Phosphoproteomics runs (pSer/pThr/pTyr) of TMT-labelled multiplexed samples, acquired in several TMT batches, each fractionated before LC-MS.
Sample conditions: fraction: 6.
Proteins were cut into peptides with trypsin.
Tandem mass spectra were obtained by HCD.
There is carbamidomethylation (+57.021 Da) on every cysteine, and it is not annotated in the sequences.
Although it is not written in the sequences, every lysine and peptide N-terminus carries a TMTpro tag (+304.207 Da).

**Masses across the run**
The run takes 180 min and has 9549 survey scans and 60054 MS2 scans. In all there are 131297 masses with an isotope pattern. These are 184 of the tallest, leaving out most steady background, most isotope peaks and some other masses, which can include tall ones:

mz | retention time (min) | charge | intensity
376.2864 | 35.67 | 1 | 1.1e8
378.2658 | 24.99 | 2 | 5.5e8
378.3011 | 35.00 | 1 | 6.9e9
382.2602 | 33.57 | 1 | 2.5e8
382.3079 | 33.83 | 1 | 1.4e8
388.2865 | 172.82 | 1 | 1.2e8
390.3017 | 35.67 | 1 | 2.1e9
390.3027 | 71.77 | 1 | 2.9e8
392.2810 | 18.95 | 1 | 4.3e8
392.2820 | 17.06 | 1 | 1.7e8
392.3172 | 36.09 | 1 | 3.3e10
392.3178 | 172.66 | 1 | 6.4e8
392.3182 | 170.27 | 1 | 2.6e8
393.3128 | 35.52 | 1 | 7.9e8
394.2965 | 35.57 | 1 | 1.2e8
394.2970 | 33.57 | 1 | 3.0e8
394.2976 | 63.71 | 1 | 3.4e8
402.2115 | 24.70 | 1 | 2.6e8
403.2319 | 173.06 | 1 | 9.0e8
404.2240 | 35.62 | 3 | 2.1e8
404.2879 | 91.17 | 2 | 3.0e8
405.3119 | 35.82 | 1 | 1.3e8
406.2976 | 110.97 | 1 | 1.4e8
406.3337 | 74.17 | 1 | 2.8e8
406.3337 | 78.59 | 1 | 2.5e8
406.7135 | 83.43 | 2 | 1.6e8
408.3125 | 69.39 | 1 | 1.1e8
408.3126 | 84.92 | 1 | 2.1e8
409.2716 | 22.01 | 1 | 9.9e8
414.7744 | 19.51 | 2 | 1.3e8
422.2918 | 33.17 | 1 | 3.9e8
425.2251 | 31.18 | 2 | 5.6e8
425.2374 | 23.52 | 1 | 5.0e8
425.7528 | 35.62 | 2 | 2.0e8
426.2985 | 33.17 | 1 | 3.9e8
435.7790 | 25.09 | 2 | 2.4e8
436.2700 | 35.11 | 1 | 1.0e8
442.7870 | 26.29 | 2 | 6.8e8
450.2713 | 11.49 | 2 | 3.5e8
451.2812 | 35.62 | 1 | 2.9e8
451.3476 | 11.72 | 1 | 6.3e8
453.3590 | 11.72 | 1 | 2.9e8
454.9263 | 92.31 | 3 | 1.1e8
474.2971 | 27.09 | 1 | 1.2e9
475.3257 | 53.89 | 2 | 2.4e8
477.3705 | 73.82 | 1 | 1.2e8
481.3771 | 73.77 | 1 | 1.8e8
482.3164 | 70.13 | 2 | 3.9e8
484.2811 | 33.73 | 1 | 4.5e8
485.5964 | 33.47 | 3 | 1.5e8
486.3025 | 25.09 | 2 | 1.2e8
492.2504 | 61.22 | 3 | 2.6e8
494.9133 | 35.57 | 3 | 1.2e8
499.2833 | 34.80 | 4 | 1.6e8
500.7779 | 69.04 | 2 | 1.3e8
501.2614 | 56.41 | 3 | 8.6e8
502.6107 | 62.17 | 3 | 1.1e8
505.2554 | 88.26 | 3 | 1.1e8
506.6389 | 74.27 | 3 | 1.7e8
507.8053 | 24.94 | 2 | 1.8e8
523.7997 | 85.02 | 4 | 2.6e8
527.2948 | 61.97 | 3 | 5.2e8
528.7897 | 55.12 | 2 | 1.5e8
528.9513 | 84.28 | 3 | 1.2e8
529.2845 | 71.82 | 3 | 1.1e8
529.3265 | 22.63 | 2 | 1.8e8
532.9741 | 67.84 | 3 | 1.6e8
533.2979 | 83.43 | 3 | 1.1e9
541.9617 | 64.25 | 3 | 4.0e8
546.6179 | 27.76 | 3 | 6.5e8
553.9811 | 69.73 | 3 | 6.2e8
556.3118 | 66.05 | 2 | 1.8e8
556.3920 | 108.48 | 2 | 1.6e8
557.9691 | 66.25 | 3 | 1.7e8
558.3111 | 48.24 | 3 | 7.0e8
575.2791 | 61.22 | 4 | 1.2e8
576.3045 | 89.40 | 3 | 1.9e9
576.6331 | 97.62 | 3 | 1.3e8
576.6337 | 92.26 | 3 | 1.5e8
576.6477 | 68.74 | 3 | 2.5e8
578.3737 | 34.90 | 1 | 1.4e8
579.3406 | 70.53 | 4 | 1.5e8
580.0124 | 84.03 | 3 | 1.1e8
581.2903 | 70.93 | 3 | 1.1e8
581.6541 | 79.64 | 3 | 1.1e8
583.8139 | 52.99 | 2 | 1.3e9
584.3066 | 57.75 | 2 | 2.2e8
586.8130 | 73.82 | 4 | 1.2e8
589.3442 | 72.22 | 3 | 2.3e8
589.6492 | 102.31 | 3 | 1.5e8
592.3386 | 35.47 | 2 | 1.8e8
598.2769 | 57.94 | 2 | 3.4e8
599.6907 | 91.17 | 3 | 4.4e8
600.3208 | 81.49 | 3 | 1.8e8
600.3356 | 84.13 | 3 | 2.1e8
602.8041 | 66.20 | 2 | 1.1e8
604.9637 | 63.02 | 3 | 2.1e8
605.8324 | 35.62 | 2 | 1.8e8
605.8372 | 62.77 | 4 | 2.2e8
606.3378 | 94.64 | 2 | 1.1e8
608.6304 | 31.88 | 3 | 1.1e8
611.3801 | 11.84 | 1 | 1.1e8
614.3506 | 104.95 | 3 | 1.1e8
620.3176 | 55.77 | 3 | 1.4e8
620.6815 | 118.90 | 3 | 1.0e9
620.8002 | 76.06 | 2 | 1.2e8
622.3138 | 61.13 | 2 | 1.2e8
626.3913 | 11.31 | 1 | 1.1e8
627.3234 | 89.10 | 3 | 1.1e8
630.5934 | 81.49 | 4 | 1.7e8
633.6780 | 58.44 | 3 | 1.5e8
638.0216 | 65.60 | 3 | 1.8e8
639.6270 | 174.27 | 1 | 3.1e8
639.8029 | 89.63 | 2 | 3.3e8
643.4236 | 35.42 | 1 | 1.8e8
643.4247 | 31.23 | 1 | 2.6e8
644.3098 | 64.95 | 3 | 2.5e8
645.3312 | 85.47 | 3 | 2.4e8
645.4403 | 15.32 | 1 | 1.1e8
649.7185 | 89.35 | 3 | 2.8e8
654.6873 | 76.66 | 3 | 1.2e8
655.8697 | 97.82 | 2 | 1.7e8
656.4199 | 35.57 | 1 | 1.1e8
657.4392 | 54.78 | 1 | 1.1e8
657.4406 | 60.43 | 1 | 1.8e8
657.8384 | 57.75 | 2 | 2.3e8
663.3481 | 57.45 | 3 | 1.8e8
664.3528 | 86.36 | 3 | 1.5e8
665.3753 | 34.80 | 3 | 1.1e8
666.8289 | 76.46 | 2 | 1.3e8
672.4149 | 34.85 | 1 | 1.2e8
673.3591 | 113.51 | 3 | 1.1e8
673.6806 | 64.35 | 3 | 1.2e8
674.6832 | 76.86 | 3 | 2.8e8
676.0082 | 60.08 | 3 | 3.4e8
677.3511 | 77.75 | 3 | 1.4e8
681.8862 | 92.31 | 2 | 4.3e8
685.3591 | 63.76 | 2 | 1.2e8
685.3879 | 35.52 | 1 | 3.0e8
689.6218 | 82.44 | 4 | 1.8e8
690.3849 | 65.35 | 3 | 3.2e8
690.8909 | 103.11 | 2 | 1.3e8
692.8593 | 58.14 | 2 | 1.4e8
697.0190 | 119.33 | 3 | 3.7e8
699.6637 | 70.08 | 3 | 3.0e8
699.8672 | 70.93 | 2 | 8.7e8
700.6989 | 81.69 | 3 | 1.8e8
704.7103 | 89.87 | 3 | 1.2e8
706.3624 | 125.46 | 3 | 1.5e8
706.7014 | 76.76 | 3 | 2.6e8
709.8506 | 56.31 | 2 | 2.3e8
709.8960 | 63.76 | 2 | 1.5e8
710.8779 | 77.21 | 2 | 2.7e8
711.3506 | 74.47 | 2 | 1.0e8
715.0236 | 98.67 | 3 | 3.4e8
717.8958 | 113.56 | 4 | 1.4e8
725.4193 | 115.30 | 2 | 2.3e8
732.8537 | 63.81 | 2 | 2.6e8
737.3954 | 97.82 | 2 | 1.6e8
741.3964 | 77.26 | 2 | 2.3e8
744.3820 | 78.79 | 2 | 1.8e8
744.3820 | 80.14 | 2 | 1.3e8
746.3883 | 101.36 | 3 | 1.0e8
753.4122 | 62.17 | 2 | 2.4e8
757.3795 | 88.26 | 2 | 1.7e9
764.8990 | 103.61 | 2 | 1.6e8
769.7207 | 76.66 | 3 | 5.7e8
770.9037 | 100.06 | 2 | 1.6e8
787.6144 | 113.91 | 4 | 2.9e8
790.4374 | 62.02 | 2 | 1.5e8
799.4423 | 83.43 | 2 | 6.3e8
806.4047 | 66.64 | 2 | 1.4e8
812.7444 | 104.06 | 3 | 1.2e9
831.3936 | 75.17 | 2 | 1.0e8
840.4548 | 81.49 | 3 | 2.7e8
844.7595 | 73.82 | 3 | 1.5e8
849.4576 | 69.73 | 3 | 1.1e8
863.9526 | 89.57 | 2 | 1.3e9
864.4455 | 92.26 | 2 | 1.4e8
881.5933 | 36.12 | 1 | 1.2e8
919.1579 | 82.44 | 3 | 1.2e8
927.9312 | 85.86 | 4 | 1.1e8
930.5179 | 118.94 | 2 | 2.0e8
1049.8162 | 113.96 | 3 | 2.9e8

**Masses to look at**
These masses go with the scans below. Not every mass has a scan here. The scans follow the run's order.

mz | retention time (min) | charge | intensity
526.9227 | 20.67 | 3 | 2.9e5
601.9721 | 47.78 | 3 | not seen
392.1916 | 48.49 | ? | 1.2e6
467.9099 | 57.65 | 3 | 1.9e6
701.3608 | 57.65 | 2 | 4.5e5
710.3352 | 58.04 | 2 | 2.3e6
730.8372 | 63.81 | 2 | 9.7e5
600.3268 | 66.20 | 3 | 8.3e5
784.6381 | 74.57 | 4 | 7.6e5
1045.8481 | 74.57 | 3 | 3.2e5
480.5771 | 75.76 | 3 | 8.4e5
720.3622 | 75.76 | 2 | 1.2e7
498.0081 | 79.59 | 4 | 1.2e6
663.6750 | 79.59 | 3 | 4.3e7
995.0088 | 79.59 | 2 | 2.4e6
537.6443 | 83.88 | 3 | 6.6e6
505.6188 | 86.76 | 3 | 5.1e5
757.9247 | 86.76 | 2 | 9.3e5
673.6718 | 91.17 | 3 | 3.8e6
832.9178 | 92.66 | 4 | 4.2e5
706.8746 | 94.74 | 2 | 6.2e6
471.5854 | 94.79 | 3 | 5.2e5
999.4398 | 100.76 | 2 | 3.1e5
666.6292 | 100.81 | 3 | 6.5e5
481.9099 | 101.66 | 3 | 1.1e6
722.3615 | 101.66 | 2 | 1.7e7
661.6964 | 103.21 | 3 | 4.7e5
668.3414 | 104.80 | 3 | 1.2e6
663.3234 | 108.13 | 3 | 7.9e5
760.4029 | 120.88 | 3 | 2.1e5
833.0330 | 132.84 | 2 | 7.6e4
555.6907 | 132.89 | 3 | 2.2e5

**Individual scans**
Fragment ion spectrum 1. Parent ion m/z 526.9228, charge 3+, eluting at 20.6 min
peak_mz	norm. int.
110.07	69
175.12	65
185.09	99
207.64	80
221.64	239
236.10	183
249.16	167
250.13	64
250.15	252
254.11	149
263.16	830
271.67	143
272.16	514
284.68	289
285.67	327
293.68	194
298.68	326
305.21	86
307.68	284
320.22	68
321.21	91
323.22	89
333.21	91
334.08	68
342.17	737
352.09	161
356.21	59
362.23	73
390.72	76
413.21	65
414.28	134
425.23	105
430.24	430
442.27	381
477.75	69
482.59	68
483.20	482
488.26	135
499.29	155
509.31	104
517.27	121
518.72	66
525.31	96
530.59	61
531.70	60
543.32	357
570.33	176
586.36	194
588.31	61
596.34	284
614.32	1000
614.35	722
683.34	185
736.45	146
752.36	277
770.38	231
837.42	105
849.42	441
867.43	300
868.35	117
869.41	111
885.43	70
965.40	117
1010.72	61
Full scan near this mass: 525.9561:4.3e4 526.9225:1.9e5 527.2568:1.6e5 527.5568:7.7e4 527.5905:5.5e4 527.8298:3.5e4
Identified fragments: y1+ at 175.12; y4+ at 430.24; y5+ at 517.27; y6+ at 614.32; y8+ at 868.35; y9+ at 965.40; y9++ at 483.20; y10++ at 518.72; b1+ at 442.27; b1++ at 221.64; b2+ at 543.32; b2++ at 272.16; b3+ at 614.35; b3++ at 307.68; b4++ at 356.21; y4-NH3+ at 413.21; y5-H2O++ at 250.13; y7-H3PO4+ at 683.34; y7-H3PO4++ at 342.17; y8-H3PO4+ at 770.38; y9-H3PO4+ at 867.43; b2-H2O+ at 525.31; b2-H2O++ at 263.16; b3-H2O+ at 596.34; b3-H2O++ at 298.68; b5-H2O++ at 390.72; a1+ at 414.28; a3+ at 586.36; internal PS at 185.09; internal PSS[Phospho]-H2O at 334.08; internal PSS[Phospho] at 352.09; immonium H at 110.07; whole tag at 305.21
Peptide call: HTAPSS[Phospho]PSPGTR, probability 95%

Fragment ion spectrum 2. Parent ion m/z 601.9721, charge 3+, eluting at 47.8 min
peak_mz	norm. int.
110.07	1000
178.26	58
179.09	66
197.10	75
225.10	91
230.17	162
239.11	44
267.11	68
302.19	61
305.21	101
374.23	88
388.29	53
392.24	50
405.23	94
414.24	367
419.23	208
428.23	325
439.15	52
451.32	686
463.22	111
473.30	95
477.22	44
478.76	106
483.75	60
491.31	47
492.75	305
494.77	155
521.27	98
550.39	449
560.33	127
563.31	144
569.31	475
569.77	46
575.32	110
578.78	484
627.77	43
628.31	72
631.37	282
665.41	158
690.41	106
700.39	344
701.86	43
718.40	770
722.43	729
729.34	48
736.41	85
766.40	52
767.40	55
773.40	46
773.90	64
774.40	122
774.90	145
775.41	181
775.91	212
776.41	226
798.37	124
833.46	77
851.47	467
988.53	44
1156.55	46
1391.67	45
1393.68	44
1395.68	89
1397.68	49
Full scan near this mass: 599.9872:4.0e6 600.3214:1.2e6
Identified fragments: y1+ at 451.32; y2+ at 550.39; y3+ at 665.41; y4+ at 722.43; y5+ at 851.47; y6+ at 988.53; y6++ at 494.77; b1+ at 392.24; b2+ at 491.31; b4+ at 729.34; b6++ at 477.22; b9++ at 627.77; y5-H2O+ at 833.46; b2-H2O+ at 473.30; b3-H3PO4+ at 560.33; b4-H3PO4+ at 631.37; b5-H3PO4+ at 718.40; b5-H2O+ at 798.37; b6-H3PO4++ at 428.23; b7-H3PO4++ at 492.75; b8-H3PO4++ at 521.27; b9-H3PO4+ at 1156.55; b9-H3PO4++ at 578.78; b10-H3PO4++ at 628.31; p-H3PO4+++ at 569.31; internal SH-CO at 197.10; internal SH at 225.10; internal HE-CO at 239.11; internal HE at 267.11; internal HEGD at 439.15; immonium H at 110.07; whole tag at 305.21
Peptide call: SVS[Phospho]ASHEGDVK, probability 98%

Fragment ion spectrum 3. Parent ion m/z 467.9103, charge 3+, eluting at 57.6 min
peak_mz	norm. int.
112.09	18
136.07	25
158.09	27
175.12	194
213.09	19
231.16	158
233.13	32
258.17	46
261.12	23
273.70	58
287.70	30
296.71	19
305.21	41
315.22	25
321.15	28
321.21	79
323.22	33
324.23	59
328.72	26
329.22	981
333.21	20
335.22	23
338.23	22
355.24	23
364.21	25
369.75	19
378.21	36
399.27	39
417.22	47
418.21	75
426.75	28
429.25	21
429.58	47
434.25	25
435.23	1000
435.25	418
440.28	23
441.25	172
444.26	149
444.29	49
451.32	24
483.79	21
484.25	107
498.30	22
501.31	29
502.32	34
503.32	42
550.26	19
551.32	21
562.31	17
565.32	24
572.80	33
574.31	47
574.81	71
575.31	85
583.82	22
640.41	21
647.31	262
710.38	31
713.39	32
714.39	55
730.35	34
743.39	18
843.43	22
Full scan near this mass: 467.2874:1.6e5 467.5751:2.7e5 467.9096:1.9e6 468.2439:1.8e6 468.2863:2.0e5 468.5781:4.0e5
Identified fragments: y1+ at 175.12; y3+ at 435.23; y4+ at 550.26; y5+ at 647.31; b1++ at 231.16; b2++ at 287.70; b3++ at 378.21; b5++ at 484.25; y1-NH3+ at 158.09; y2-NH3+ at 321.15; y3-H2O+ at 417.22; y3-NH3+ at 418.21; y6-H3PO4+ at 730.35; y7-H3PO4+ at 843.43; b3-H3PO4++ at 329.22; b6-H3PO4++ at 483.79; b7-H3PO4++ at 565.32; p-H3PO4+++ at 435.25; internal PD at 213.09; internal PY-CO at 233.13; internal PY at 261.12; immonium R-NH3 at 112.09; immonium Y at 136.07; whole tag at 305.21
Peptide call: RLT[Phospho]PDPYR, probability 99%

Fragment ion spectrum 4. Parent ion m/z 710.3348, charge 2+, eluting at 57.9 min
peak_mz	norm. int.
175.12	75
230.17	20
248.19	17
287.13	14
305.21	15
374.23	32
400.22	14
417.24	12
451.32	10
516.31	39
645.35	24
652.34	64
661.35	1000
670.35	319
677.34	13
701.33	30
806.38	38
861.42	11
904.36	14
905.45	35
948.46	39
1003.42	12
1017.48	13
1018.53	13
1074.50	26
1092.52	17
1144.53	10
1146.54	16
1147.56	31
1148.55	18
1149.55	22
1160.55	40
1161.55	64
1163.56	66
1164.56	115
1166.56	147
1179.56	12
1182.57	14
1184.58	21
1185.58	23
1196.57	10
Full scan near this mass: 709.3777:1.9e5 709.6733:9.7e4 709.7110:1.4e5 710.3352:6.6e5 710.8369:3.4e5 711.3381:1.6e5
Identified fragments: y1+ at 175.12; y3+ at 417.24; y4+ at 516.31; y5+ at 645.35; y7+ at 861.42; y8+ at 948.46; b5+ at 904.36; b6+ at 1003.42; y2-NH3+ at 287.13; y3-NH3+ at 400.22; b4-H3PO4+ at 677.34; b5-H3PO4+ at 806.38; b6-H3PO4+ at 905.45; b7-H3PO4+ at 1018.53; b8-H3PO4+ at 1147.56; p-H3PO4++ at 661.35; p-H2O++ at 701.33; whole tag at 305.21
Peptide call: S[Phospho]SSEEVLER, probability 98%

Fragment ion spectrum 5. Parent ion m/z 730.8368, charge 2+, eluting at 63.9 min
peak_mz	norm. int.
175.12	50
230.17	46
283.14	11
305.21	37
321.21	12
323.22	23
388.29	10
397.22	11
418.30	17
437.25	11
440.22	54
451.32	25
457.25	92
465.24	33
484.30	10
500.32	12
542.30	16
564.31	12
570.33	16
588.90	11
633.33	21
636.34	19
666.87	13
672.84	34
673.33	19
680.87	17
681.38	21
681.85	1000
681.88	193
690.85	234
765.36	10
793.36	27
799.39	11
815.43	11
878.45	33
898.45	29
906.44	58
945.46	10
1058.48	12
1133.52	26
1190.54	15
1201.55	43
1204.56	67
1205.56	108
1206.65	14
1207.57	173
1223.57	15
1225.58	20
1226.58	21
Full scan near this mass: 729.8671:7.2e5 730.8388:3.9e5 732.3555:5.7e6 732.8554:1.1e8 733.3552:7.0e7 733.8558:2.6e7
Identified fragments: y1+ at 175.12; y4+ at 457.25; y5+ at 570.33; b1+ at 465.24; b2+ at 564.31; y4-NH3+ at 440.22; y7-H3PO4+ at 799.39; y8-H3PO4+ at 898.45; b3-H3PO4+ at 633.33; b4-H3PO4+ at 793.36; b5-H3PO4+ at 906.44; a1+ at 437.25; p-H3PO4++ at 681.85; internal PGQ at 283.14; whole tag at 305.21
Peptide call: CVS[Phospho]CLPGQR, probability 99%

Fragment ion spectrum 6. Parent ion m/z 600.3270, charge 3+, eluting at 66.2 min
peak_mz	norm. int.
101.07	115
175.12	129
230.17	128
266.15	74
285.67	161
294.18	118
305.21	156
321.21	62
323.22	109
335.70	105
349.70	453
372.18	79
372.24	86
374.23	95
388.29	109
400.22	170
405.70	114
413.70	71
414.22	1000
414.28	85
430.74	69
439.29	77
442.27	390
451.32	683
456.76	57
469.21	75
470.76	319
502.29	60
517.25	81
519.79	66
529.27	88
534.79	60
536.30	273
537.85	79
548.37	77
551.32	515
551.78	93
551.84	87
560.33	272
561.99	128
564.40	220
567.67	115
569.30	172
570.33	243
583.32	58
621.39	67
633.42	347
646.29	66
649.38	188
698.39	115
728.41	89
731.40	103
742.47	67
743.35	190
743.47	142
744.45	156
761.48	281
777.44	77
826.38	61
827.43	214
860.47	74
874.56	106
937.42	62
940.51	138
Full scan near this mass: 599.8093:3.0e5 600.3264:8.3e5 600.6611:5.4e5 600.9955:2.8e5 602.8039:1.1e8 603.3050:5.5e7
Identified fragments: y1+ at 451.32; y2+ at 564.40; y3+ at 731.40; b1+ at 442.27; b2+ at 570.33; b2++ at 285.67; b3+ at 698.39; b3++ at 349.70; b4+ at 827.43; b4++ at 414.22; b5+ at 940.51; b5++ at 470.76; b6++ at 534.79; y3-H3PO4+ at 633.42; y4-H3PO4+ at 761.48; y5-H3PO4+ at 874.56; b4-NH3++ at 405.70; b7-H3PO4++ at 569.30; a1+ at 414.28; p-H3PO4+++ at 567.67; immonium Q at 101.07; whole tag at 305.21
Peptide call: HQQELQS[Phospho]LK, probability 99%

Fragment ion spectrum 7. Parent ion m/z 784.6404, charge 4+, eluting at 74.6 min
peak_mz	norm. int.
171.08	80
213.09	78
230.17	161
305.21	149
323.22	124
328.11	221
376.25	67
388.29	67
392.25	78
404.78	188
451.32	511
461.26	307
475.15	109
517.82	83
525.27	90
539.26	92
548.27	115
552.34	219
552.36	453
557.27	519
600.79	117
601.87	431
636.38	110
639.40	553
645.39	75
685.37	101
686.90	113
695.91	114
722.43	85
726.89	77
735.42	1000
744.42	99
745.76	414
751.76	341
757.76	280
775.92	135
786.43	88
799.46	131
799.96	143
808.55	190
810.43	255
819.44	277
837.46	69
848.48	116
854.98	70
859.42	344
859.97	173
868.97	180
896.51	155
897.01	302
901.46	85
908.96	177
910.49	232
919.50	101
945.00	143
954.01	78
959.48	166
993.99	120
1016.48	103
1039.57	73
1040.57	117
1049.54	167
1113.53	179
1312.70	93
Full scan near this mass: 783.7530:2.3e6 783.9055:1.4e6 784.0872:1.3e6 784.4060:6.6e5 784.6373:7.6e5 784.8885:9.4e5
Identified fragments: y1+ at 451.32; y2+ at 552.36; y3+ at 639.40; y4+ at 786.43; y5+ at 901.46; y6+ at 1016.48; y7+ at 1113.53; y7++ at 557.27; y8++ at 600.79; b1+ at 376.25; b2+ at 808.55; b2++ at 404.78; b4++ at 517.82; y4-CH4SO+ at 722.43; y5-CH4SO+ at 837.46; y7-CH4SO+ at 1049.54; y7-CH4SO++ at 525.27; y7-H2O++ at 548.27; b5-H3PO4++ at 552.34; b6-H3PO4++ at 601.87; b7-H3PO4++ at 645.39; b7-H2O++ at 685.37; b8-H3PO4++ at 695.91; b9-H3PO4++ at 775.92; b10-H3PO4++ at 819.44; b10-H2O++ at 859.42; b11-H3PO4++ at 868.97; b11-H2O++ at 908.96; b12-H3PO4++ at 919.50; b12-H2O++ at 959.48; internal PD at 213.09; internal PDD at 328.11; internal PDDM[Oxidation] at 475.15; whole tag at 305.21
Peptide call: AKPES[Phospho]VSTCSVTSPDDM[Oxidation]STK, probability 98%

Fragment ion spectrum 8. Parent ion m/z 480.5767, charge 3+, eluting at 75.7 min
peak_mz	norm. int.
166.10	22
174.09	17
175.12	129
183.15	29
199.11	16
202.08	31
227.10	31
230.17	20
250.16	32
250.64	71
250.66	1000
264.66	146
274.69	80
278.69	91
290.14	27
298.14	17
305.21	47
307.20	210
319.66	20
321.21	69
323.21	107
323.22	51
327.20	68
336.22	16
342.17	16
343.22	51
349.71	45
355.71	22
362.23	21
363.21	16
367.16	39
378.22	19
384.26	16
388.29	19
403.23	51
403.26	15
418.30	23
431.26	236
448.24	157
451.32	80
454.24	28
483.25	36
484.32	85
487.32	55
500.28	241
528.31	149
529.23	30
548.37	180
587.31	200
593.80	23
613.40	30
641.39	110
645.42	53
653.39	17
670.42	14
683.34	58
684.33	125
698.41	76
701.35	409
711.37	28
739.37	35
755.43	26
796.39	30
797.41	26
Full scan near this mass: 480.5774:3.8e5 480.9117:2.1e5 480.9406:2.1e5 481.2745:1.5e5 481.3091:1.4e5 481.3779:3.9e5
Identified fragments: y1+ at 175.12; y2+ at 290.14; y3+ at 403.23; y4+ at 500.28; y4++ at 250.64; y5+ at 587.31; y6+ at 701.35; b1+ at 362.23; b2+ at 529.23; b4+ at 739.37; y4-NH3+ at 483.25; y6-H2O+ at 683.34; y6-NH3+ at 684.33; y6-H2O++ at 342.17; y7-NH3+ at 797.41; b2-H3PO4+ at 431.26; b3-H3PO4+ at 528.31; b4-H3PO4+ at 641.39; b5-H3PO4+ at 755.43; a4+ at 711.37; whole tag at 305.21
Peptide call: GS[Phospho]PLNSPLDR, probability 99%

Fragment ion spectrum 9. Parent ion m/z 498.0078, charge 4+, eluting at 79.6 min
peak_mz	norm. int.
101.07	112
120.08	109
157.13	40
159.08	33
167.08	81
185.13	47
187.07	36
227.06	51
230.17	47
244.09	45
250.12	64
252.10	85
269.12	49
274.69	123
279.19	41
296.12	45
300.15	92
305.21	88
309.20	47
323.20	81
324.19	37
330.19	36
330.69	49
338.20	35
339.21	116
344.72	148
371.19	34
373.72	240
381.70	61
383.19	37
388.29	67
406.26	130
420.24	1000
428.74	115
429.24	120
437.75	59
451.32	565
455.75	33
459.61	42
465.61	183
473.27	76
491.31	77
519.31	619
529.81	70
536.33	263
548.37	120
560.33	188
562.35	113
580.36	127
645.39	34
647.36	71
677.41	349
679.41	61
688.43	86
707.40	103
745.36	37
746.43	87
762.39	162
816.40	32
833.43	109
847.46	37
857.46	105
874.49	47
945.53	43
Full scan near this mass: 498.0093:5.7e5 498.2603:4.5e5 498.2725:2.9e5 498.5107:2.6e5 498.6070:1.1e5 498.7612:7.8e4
Identified fragments: y1+ at 451.32; y2+ at 580.36; y3+ at 677.41; y3++ at 339.21; b1+ at 420.24; b2+ at 519.31; b3+ at 647.36; b4+ at 762.39; b5+ at 833.43; y2-H2O+ at 562.35; y4-H3PO4+ at 746.43; y4-H3PO4++ at 373.72; y5-H3PO4+ at 874.49; y5-H3PO4++ at 437.75; y6-H3PO4+ at 945.53; y6-H3PO4++ at 473.27; y7-H3PO4++ at 529.81; b4-NH3+ at 745.36; b5-NH3+ at 816.40; a2+ at 491.31; internal AI-CO at 157.13; internal DA-CO at 159.08; internal AI at 185.13; internal DA at 187.07; internal QD at 244.09; internal DAI at 300.15; internal DAIA at 371.19; immonium Q at 101.07; whole tag at 305.21
Peptide call: DVQDAIAQS[Phospho]PEK, probability 99%

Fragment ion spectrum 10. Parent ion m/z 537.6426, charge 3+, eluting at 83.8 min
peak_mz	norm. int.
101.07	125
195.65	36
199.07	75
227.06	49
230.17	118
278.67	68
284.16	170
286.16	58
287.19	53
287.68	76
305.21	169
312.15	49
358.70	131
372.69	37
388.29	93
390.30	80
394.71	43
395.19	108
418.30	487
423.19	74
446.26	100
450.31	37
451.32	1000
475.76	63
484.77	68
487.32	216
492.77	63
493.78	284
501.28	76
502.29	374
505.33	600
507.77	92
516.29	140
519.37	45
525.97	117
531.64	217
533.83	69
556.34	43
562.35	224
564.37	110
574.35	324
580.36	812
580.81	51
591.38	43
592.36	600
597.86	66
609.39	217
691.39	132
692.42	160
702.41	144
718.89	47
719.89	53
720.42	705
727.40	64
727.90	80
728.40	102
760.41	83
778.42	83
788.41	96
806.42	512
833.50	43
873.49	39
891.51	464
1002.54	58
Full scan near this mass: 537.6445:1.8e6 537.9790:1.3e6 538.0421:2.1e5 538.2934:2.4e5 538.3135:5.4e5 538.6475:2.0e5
Identified fragments: y1+ at 451.32; y2+ at 580.36; y4+ at 778.42; y5+ at 891.51; y5++ at 446.26; b1+ at 418.30; b2+ at 505.33; b3+ at 592.36; b4+ at 720.42; b5+ at 833.50; y2-H2O+ at 562.35; y3-H2O+ at 691.39; y4-H2O+ at 760.41; y5-H2O+ at 873.49; y6-NH3+ at 1002.54; y6-H2O++ at 501.28; b2-H2O+ at 487.32; b3-H2O+ at 574.35; b4-H2O+ at 702.41; a1+ at 390.30; a3+ at 564.37; a4+ at 692.42; p-H2O+++ at 531.64; internal S[Dehydrated]E at 199.07; internal LS[Dehydrated]E at 312.15; immonium Q at 101.07; whole tag at 305.21
Peptide call: LSSQLS[Dehydrated]EEK, probability 85%; LSSQLSE[Dehydrated]EK, probability 5%
Same sequence; the site is what is uncertain.

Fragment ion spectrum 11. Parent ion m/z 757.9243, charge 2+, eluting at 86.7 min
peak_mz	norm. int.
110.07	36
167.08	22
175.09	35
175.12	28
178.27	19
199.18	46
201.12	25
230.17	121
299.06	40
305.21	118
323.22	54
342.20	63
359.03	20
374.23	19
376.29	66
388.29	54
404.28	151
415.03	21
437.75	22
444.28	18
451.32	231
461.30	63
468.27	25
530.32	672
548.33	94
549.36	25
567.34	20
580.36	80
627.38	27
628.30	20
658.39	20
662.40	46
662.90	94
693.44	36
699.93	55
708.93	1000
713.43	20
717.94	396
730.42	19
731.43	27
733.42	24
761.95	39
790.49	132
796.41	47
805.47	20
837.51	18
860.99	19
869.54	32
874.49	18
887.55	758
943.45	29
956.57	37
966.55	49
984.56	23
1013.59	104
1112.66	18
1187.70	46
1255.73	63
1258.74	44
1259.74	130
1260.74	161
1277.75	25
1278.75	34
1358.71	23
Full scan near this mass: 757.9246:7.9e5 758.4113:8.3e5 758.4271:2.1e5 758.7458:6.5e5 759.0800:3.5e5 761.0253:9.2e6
Identified fragments: y1+ at 451.32; y2+ at 580.36; y3+ at 693.44; y4+ at 790.49; y5+ at 887.55; y5++ at 444.28; b1+ at 404.28; b2+ at 461.30; b3+ at 628.30; y5-H2O+ at 869.54; y6-H3PO4+ at 956.57; y7-H3PO4+ at 1013.59; b3-H3PO4+ at 530.32; b4-H3PO4+ at 627.38; b6-H3PO4+ at 837.51; b7-H3PO4+ at 966.55; a1+ at 376.29; p-H3PO4++ at 708.93; whole tag at 305.21
Peptide call: VGS[Phospho]PPLEK, probability 99%

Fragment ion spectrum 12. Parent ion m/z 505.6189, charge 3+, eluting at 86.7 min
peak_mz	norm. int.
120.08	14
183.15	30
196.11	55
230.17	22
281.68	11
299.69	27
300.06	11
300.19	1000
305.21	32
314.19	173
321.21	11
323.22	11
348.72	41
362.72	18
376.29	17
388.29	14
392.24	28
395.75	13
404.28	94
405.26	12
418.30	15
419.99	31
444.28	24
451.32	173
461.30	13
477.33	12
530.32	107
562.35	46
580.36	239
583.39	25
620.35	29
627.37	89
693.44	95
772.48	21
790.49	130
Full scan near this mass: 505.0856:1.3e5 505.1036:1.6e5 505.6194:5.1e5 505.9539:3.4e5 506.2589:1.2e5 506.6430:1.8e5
Same neutral mass as scan 11, at another charge and at about the same time. Shared peaks include scan 11's b1+, b2+, y1+, y2+, y3+, y4+ and y5++.
Identified fragments: y1+ at 451.32; y2+ at 580.36; y3+ at 693.44; y4+ at 790.49; y4++ at 395.75; y5++ at 444.28; b1+ at 404.28; b2+ at 461.30; y2-H2O+ at 562.35; y2-H2O++ at 281.68; y4-H2O+ at 772.48; b3-H3PO4+ at 530.32; b4-H3PO4+ at 627.37; a1+ at 376.29; whole tag at 305.21
Peptide call: VGS[Phospho]PPLEK, probability 99%

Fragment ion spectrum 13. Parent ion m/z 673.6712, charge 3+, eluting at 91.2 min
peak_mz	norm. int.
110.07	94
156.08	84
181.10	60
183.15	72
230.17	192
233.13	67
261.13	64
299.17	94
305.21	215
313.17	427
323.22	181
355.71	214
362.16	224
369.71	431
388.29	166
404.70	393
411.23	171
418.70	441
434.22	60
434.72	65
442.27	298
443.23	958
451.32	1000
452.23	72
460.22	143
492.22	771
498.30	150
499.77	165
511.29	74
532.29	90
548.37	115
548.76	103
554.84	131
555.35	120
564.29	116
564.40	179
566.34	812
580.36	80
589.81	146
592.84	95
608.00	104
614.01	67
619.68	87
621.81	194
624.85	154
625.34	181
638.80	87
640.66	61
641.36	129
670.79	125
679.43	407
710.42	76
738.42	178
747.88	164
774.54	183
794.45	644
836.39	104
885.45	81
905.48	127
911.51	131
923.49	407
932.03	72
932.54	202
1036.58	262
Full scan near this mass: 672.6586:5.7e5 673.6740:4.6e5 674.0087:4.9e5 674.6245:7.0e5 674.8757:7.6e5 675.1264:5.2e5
Identified fragments: y1+ at 451.32; y2+ at 566.34; y3+ at 679.43; y4+ at 794.45; y5+ at 923.49; y6+ at 1036.58; b1+ at 442.27; b3++ at 362.16; b4+ at 836.39; b4++ at 418.70; b5++ at 492.22; b6++ at 548.76; b8++ at 670.79; y5-H2O+ at 905.48; b2-H3PO4+ at 511.29; b3-H3PO4+ at 625.34; b3-H3PO4++ at 313.17; b4-H3PO4+ at 738.42; b4-H3PO4++ at 369.71; b5-H3PO4+ at 885.45; b5-H3PO4++ at 443.23; b6-H3PO4++ at 499.77; b7-H3PO4++ at 564.29; b8-H3PO4++ at 621.81; internal LM[Oxidation]-CO at 233.13; internal LM[Oxidation] at 261.13; immonium H at 110.07; whole tag at 305.21
Peptide call: HS[Phospho]NLM[Oxidation]LEDLDK, probability 99%

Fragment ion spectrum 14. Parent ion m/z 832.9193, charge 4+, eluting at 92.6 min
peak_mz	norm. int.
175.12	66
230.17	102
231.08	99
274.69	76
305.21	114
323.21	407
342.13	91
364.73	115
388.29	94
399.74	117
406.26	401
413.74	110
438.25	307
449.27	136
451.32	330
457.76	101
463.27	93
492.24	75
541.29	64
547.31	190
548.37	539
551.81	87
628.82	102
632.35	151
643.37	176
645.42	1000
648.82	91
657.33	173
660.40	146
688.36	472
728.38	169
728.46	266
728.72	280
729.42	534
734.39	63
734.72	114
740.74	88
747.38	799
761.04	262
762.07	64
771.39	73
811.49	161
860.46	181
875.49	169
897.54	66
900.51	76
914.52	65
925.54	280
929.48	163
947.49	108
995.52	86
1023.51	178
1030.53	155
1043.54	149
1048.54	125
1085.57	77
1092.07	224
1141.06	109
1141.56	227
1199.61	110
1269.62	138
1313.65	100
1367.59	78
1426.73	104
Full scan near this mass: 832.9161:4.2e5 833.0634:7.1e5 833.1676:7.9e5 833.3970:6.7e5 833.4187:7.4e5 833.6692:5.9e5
Identified fragments: y1+ at 175.12; y4+ at 492.24; y6+ at 688.36; y11+ at 1367.59; y17++ at 1141.06; y17+++ at 761.04; b1+ at 406.26; b3+ at 632.35; b4+ at 747.38; b5+ at 860.46; b6+ at 947.49; b7+ at 1048.54; y7-H3PO4+ at 771.39; y11-H3PO4+ at 1269.62; y16-H3PO4++ at 1043.54; y17-H3PO4++ at 1092.07; b6-H2O+ at 929.48; b7-H2O+ at 1030.53; internal PED at 342.13; internal PPEGTK at 914.52; whole tag at 305.21; y17++ isotope at 1141.56
Peptide call: TPEDISTPPEGTKPCLQT[Phospho]PVTSER, probability 98%

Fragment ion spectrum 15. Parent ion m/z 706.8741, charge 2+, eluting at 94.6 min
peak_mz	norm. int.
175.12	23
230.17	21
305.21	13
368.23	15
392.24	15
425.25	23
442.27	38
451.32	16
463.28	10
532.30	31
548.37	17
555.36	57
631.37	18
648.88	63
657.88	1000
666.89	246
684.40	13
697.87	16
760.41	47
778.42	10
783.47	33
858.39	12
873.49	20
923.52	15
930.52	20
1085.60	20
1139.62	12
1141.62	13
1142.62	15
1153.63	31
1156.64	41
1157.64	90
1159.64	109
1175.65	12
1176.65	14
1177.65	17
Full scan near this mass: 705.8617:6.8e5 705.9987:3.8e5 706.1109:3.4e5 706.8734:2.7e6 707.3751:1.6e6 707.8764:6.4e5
Identified fragments: y1+ at 175.12; y4+ at 442.27; y5+ at 555.36; y6+ at 684.40; y7+ at 783.47; b1+ at 392.24; b2+ at 463.28; b5+ at 858.39; y3-NH3+ at 368.23; y4-NH3+ at 425.25; y9-H3PO4+ at 923.52; b3-H3PO4+ at 532.30; b4-H3PO4+ at 631.37; b5-H3PO4+ at 760.41; b6-H3PO4+ at 873.49; b7-H3PO4+ at 930.52; p-H3PO4++ at 657.88; p-H2O++ at 697.87; whole tag at 305.21
Peptide call: SAS[Phospho]VEIGPLR, probability 99%

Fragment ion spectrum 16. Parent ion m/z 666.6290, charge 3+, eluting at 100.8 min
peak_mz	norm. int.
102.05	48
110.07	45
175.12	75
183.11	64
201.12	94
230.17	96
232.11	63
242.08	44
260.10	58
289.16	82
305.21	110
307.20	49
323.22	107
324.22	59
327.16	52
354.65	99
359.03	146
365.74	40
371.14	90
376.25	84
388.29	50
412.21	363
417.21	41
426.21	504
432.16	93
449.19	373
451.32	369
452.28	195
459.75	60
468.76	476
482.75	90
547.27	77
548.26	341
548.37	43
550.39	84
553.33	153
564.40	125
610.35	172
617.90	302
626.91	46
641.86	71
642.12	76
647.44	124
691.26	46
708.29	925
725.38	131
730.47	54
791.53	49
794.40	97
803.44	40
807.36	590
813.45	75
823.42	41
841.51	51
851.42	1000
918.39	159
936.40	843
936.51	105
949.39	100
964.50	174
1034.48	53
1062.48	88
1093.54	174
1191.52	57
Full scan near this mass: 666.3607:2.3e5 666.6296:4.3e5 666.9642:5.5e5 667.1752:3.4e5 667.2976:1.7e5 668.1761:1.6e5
Identified fragments: y1+ at 175.12; y2+ at 289.16; y3+ at 449.19; y4+ at 548.26; y5+ at 708.29; y5++ at 354.65; y6+ at 807.36; y7+ at 936.40; b1+ at 452.28; b2+ at 553.33; b3+ at 610.35; b4+ at 725.38; b6+ at 949.39; b7+ at 1062.48; b8+ at 1191.52; y3-NH3+ at 432.16; y5-NH3+ at 691.26; y7-H2O+ at 918.39; b5-H3PO4+ at 794.40; b6-H3PO4+ at 851.42; b7-H3PO4+ at 964.50; b8-H3PO4+ at 1093.54; a7+ at 1034.48; internal VC-CO at 232.11; internal VC at 260.10; immonium E at 102.05; whole tag at 305.21
Peptide call: FTGDS[Phospho]GIEVCVCNR, probability 99%

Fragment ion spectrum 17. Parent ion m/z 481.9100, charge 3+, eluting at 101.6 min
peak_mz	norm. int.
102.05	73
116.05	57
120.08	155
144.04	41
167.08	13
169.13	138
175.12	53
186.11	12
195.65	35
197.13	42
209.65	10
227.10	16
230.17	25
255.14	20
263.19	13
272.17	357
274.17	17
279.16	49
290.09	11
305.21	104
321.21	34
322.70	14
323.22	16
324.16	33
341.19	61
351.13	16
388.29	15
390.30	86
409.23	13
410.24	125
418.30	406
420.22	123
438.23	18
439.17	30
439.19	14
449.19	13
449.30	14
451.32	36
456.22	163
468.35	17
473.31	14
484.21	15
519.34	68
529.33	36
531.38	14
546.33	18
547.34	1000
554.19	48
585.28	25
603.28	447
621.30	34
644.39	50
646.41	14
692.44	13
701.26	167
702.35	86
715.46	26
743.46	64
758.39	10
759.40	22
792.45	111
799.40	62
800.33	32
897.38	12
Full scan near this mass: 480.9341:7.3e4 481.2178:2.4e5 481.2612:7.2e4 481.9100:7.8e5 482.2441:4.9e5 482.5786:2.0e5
Identified fragments: y1+ at 175.12; y2+ at 272.17; y3+ at 439.17; y4+ at 554.19; y5+ at 701.26; y5++ at 351.13; y6+ at 800.33; y7+ at 897.38; y7++ at 449.19; b1+ at 418.30; b2+ at 547.34; b3+ at 644.39; b4+ at 743.46; y2-NH3+ at 255.14; y3-H3PO4+ at 341.19; y4-H3PO4+ at 456.22; y5-H3PO4+ at 603.28; y6-H3PO4+ at 702.35; y7-H3PO4+ at 799.40; b2-H2O+ at 529.33; a1+ at 390.30; a2+ at 519.34; a4+ at 715.46; internal PV-CO at 169.13; internal PV at 197.13; internal EP at 227.10; immonium E at 102.05; immonium F at 120.08; whole tag at 305.21
Peptide call: LEPVFDS[Phospho]PR, probability 99%

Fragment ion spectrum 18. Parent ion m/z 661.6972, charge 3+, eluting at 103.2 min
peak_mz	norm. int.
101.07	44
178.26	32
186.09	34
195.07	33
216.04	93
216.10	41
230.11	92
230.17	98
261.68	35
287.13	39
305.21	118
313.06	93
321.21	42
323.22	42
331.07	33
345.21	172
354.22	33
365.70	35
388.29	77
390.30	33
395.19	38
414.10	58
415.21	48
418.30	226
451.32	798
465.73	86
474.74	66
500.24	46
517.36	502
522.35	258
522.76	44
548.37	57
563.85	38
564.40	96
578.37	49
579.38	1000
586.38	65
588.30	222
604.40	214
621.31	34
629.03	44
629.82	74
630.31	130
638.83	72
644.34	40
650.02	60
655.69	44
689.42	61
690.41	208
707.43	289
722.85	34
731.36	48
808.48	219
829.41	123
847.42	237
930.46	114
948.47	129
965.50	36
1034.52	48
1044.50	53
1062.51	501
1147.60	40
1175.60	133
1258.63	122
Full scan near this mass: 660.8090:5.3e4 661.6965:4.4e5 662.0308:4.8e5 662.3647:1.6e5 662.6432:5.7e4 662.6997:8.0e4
Identified fragments: y1+ at 451.32; y2+ at 522.35; y2++ at 261.68; y3+ at 579.38; y4+ at 707.43; y4++ at 354.22; y5+ at 808.48; b1+ at 418.30; b2+ at 517.36; b3+ at 604.40; b4+ at 847.42; b5+ at 948.47; b6+ at 1062.51; b7+ at 1175.60; y4-H2O+ at 689.42; y4-NH3+ at 690.41; b3-H2O+ at 586.38; b4-H2O+ at 829.41; b5-H2O+ at 930.46; b6-H2O+ at 1044.50; b8-H2O+ at 1258.63; a1+ at 390.30; a6+ at 1034.52; a7+ at 1147.60; p-H2O+++ at 655.69; internal QG at 186.09; internal TN at 216.10; internal TQ at 230.11; internal TQG at 287.13; internal SY[Phospho]-H2O at 313.06; internal SY[Phospho] at 331.07; immonium Q at 101.07; immonium Y(ph) at 216.04; whole tag at 305.21
Peptide call: LVSY[Phospho]TNLTQGAK, probability 99%

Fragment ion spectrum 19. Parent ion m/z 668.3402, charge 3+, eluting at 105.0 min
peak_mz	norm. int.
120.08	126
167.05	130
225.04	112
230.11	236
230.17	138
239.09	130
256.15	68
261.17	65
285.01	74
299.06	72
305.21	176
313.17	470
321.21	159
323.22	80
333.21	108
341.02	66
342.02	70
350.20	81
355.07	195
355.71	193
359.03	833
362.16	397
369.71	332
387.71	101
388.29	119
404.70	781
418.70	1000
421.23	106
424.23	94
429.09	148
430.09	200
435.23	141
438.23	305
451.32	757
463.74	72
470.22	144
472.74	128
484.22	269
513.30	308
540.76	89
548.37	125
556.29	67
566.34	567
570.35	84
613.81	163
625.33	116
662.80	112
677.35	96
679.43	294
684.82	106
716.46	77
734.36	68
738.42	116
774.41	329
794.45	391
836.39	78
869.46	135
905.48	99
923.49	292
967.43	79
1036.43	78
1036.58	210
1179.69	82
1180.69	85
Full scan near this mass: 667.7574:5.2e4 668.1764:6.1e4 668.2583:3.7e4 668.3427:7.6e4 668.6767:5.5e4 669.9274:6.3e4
Relative to scan 13, the neutral mass is about 15.99 Da lighter. Recurring here: that scan's b4+, b4++, y1+, y2+, y3+, y4+, y5+ and y6+. Moved by the same mass, divided by the ion's charge: scan 13's b5++ to 484.22, b6++ to 540.76, b8++ to 662.80.
Identified fragments: y1+ at 451.32; y2+ at 566.34; y3+ at 679.43; y4+ at 794.45; y5+ at 923.49; y6+ at 1036.58; b3++ at 362.16; b4+ at 836.39; b4++ at 418.70; b5+ at 967.43; b5++ at 484.22; b6++ at 540.76; b8++ at 662.80; y5-H2O+ at 905.48; b2-H3PO4++ at 256.15; b3-H3PO4+ at 625.33; b3-H3PO4++ at 313.17; b4-H3PO4+ at 738.42; b4-H3PO4++ at 369.71; b5-H3PO4+ at 869.46; b5-H3PO4++ at 435.23; b7-H3PO4++ at 556.29; b8-H3PO4++ at 613.81; whole tag at 305.21
Peptide call: HS[Phospho]NLMLEDLDK, probability 99%

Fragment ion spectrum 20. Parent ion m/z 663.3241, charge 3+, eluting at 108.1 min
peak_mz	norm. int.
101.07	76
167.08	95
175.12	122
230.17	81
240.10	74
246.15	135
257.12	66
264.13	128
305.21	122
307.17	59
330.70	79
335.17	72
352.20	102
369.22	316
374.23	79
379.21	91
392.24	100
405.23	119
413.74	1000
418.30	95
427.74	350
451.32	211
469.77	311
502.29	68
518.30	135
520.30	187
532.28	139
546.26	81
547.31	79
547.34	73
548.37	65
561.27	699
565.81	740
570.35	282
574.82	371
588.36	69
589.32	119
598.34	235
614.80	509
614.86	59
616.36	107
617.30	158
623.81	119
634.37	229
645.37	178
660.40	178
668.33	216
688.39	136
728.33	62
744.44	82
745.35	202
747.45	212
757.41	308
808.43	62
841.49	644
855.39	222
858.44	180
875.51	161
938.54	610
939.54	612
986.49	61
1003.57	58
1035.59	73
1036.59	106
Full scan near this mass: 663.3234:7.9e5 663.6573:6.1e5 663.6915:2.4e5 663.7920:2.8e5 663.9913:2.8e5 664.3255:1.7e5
Identified fragments: y1+ at 175.12; y3+ at 369.22; y4+ at 532.28; y5+ at 645.37; y6+ at 744.44; y7+ at 841.49; y8+ at 938.54; y8++ at 469.77; y9+ at 1035.59; y9++ at 518.30; b1+ at 392.24; b2+ at 520.30; y3-NH3+ at 352.20; b2-H2O+ at 502.29; b3-H3PO4+ at 589.32; b4-H3PO4+ at 688.39; b5-H3PO4+ at 855.39; immonium Q at 101.07; whole tag at 305.21; y8+ isotope at 939.54
Peptide call: SQS[Phospho]VS[Phospho]PPPVLYPPR, probability 98%

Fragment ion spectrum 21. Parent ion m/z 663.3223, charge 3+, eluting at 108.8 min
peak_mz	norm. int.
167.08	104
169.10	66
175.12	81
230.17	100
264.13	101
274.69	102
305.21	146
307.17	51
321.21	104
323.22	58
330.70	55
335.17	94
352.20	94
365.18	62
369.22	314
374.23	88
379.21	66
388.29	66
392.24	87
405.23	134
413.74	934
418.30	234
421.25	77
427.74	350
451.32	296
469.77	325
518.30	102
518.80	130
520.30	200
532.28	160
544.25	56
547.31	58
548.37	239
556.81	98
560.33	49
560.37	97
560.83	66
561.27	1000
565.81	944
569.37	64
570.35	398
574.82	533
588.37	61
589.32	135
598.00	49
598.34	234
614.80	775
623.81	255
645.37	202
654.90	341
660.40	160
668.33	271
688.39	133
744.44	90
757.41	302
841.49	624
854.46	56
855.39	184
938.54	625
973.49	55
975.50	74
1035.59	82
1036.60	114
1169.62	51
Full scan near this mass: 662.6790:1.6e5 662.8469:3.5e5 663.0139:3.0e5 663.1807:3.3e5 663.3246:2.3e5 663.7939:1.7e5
The same precursor as scan 20. The peaks in common include that scan's y4+, y5+, y6+, y7+, y8+, y8++, y9+ and y9++.
Identified fragments: y1+ at 175.12; y3+ at 369.22; y4+ at 532.28; y5+ at 645.37; y6+ at 744.44; y7+ at 841.49; y7++ at 421.25; y8+ at 938.54; y8++ at 469.77; y9+ at 1035.59; y9++ at 518.30; b1+ at 392.24; b2+ at 520.30; y3-NH3+ at 352.20; b3-H3PO4+ at 589.32; b4-H3PO4+ at 688.39; b5-H3PO4+ at 855.39; whole tag at 305.21; y9++ isotope at 518.80
Peptide call: SQS[Phospho]VS[Phospho]PPPVLYPPR, probability 98%

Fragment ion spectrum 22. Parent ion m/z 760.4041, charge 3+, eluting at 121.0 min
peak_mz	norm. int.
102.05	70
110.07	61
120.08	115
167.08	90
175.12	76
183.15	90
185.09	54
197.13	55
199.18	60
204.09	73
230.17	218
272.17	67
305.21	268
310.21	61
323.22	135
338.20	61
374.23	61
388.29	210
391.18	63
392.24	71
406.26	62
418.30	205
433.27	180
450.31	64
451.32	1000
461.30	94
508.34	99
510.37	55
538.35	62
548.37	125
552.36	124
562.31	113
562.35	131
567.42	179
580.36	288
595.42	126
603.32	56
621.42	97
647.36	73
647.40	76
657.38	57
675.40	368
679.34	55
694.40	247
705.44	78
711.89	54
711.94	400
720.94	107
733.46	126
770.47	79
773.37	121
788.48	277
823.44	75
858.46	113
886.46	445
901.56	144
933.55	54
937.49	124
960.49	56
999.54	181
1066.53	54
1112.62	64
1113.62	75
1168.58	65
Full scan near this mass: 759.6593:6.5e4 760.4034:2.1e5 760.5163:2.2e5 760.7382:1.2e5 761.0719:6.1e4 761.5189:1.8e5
Identified fragments: y1+ at 451.32; y2+ at 580.36; y3+ at 694.40; y4+ at 823.44; y5+ at 937.49; y6+ at 1066.53; b1+ at 406.26; b4+ at 773.37; b5+ at 886.46; b6+ at 999.54; b7+ at 1112.62; y2-H2O+ at 562.35; b3-H3PO4+ at 562.31; b4-H3PO4+ at 675.40; b5-H3PO4+ at 788.48; b6-H3PO4+ at 901.56; a5+ at 858.46; immonium E at 102.05; whole tag at 305.21; b7+ isotope at 1113.62
Peptide call: TS[Phospho]SLLILTENENEK, probability 50%; TSS[Phospho]LLILTENENEK, probability 50%
Same sequence; the site is what is uncertain.

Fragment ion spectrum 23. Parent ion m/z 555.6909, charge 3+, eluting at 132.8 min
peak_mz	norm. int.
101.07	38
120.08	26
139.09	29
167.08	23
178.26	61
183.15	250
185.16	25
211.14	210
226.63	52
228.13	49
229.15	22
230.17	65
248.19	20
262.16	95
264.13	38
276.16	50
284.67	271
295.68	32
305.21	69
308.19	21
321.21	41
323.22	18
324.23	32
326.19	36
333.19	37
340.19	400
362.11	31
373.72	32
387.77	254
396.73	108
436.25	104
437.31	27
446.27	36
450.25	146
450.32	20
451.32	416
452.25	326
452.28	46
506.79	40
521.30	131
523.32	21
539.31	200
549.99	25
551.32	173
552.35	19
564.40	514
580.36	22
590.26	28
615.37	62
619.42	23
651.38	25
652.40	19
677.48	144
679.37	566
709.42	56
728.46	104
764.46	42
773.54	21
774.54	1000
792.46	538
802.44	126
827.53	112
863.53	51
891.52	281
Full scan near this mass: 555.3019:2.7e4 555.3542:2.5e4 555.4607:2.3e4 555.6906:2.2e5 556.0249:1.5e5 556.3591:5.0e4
Identified fragments: y1+ at 451.32; y2+ at 564.40; y3+ at 677.48; y4+ at 774.54; y4++ at 387.77; y5++ at 437.31; b1+ at 452.25; b2+ at 551.32; b3+ at 679.37; b4+ at 792.46; b5+ at 891.52; b3-CH4SO+ at 615.37; b4-CH4SO+ at 728.46; b5-CH4SO+ at 827.53; a2+ at 523.32; a3+ at 651.38; a4+ at 764.46; a5+ at 863.53; internal PL-CO at 183.15; internal PL at 211.14; internal VQ at 228.13; internal PLL at 324.23; immonium Q at 101.07; whole tag at 305.21
Peptide call: M[Oxidation]VQLVPLLK, probability 99%

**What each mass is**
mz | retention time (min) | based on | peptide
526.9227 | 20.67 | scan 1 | HTAPSS[Phospho]PSPGTR
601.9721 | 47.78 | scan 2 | SVS[Phospho]ASHEGDVK
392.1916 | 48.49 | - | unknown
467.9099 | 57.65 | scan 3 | RLT[Phospho]PDPYR
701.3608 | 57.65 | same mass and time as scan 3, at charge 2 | RLT[Phospho]PDPYR
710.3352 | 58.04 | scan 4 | S[Phospho]SSEEVLER
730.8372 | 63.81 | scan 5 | CVS[Phospho]CLPGQR
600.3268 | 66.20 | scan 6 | HQQELQS[Phospho]LK
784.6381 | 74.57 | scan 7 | AKPES[Phospho]VSTCSVTSPDDM[Oxidation]STK
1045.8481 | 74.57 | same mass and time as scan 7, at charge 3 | AKPES[Phospho]VSTCSVTSPDDM[Oxidation]STK
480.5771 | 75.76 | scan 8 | GS[Phospho]PLNSPLDR
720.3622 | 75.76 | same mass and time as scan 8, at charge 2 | GS[Phospho]PLNSPLDR
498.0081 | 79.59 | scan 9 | DVQDAIAQS[Phospho]PEK
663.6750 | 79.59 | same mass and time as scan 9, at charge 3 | DVQDAIAQS[Phospho]PEK
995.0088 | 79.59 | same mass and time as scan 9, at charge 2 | DVQDAIAQS[Phospho]PEK
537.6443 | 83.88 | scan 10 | LSSQLS[Dehydrated]EEK (site uncertain)
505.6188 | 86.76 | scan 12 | VGS[Phospho]PPLEK
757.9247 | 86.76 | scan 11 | VGS[Phospho]PPLEK
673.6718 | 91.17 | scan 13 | HS[Phospho]NLM[Oxidation]LEDLDK
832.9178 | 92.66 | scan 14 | TPEDISTPPEGTKPCLQT[Phospho]PVTSER
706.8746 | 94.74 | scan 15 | SAS[Phospho]VEIGPLR
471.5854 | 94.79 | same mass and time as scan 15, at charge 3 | SAS[Phospho]VEIGPLR
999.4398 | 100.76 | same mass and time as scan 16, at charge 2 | FTGDS[Phospho]GIEVCVCNR
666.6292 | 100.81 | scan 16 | FTGDS[Phospho]GIEVCVCNR
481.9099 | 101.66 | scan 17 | LEPVFDS[Phospho]PR
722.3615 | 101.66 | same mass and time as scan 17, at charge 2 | LEPVFDS[Phospho]PR
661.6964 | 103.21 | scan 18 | LVSY[Phospho]TNLTQGAK
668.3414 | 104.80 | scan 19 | HS[Phospho]NLMLEDLDK
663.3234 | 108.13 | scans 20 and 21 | SQS[Phospho]VS[Phospho]PPPVLYPPR
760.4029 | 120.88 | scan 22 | TS[Phospho]SLLILTENENEK (site uncertain)
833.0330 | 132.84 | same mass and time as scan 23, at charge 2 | M[Oxidation]VQLVPLLK
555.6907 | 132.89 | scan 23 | M[Oxidation]VQLVPLLK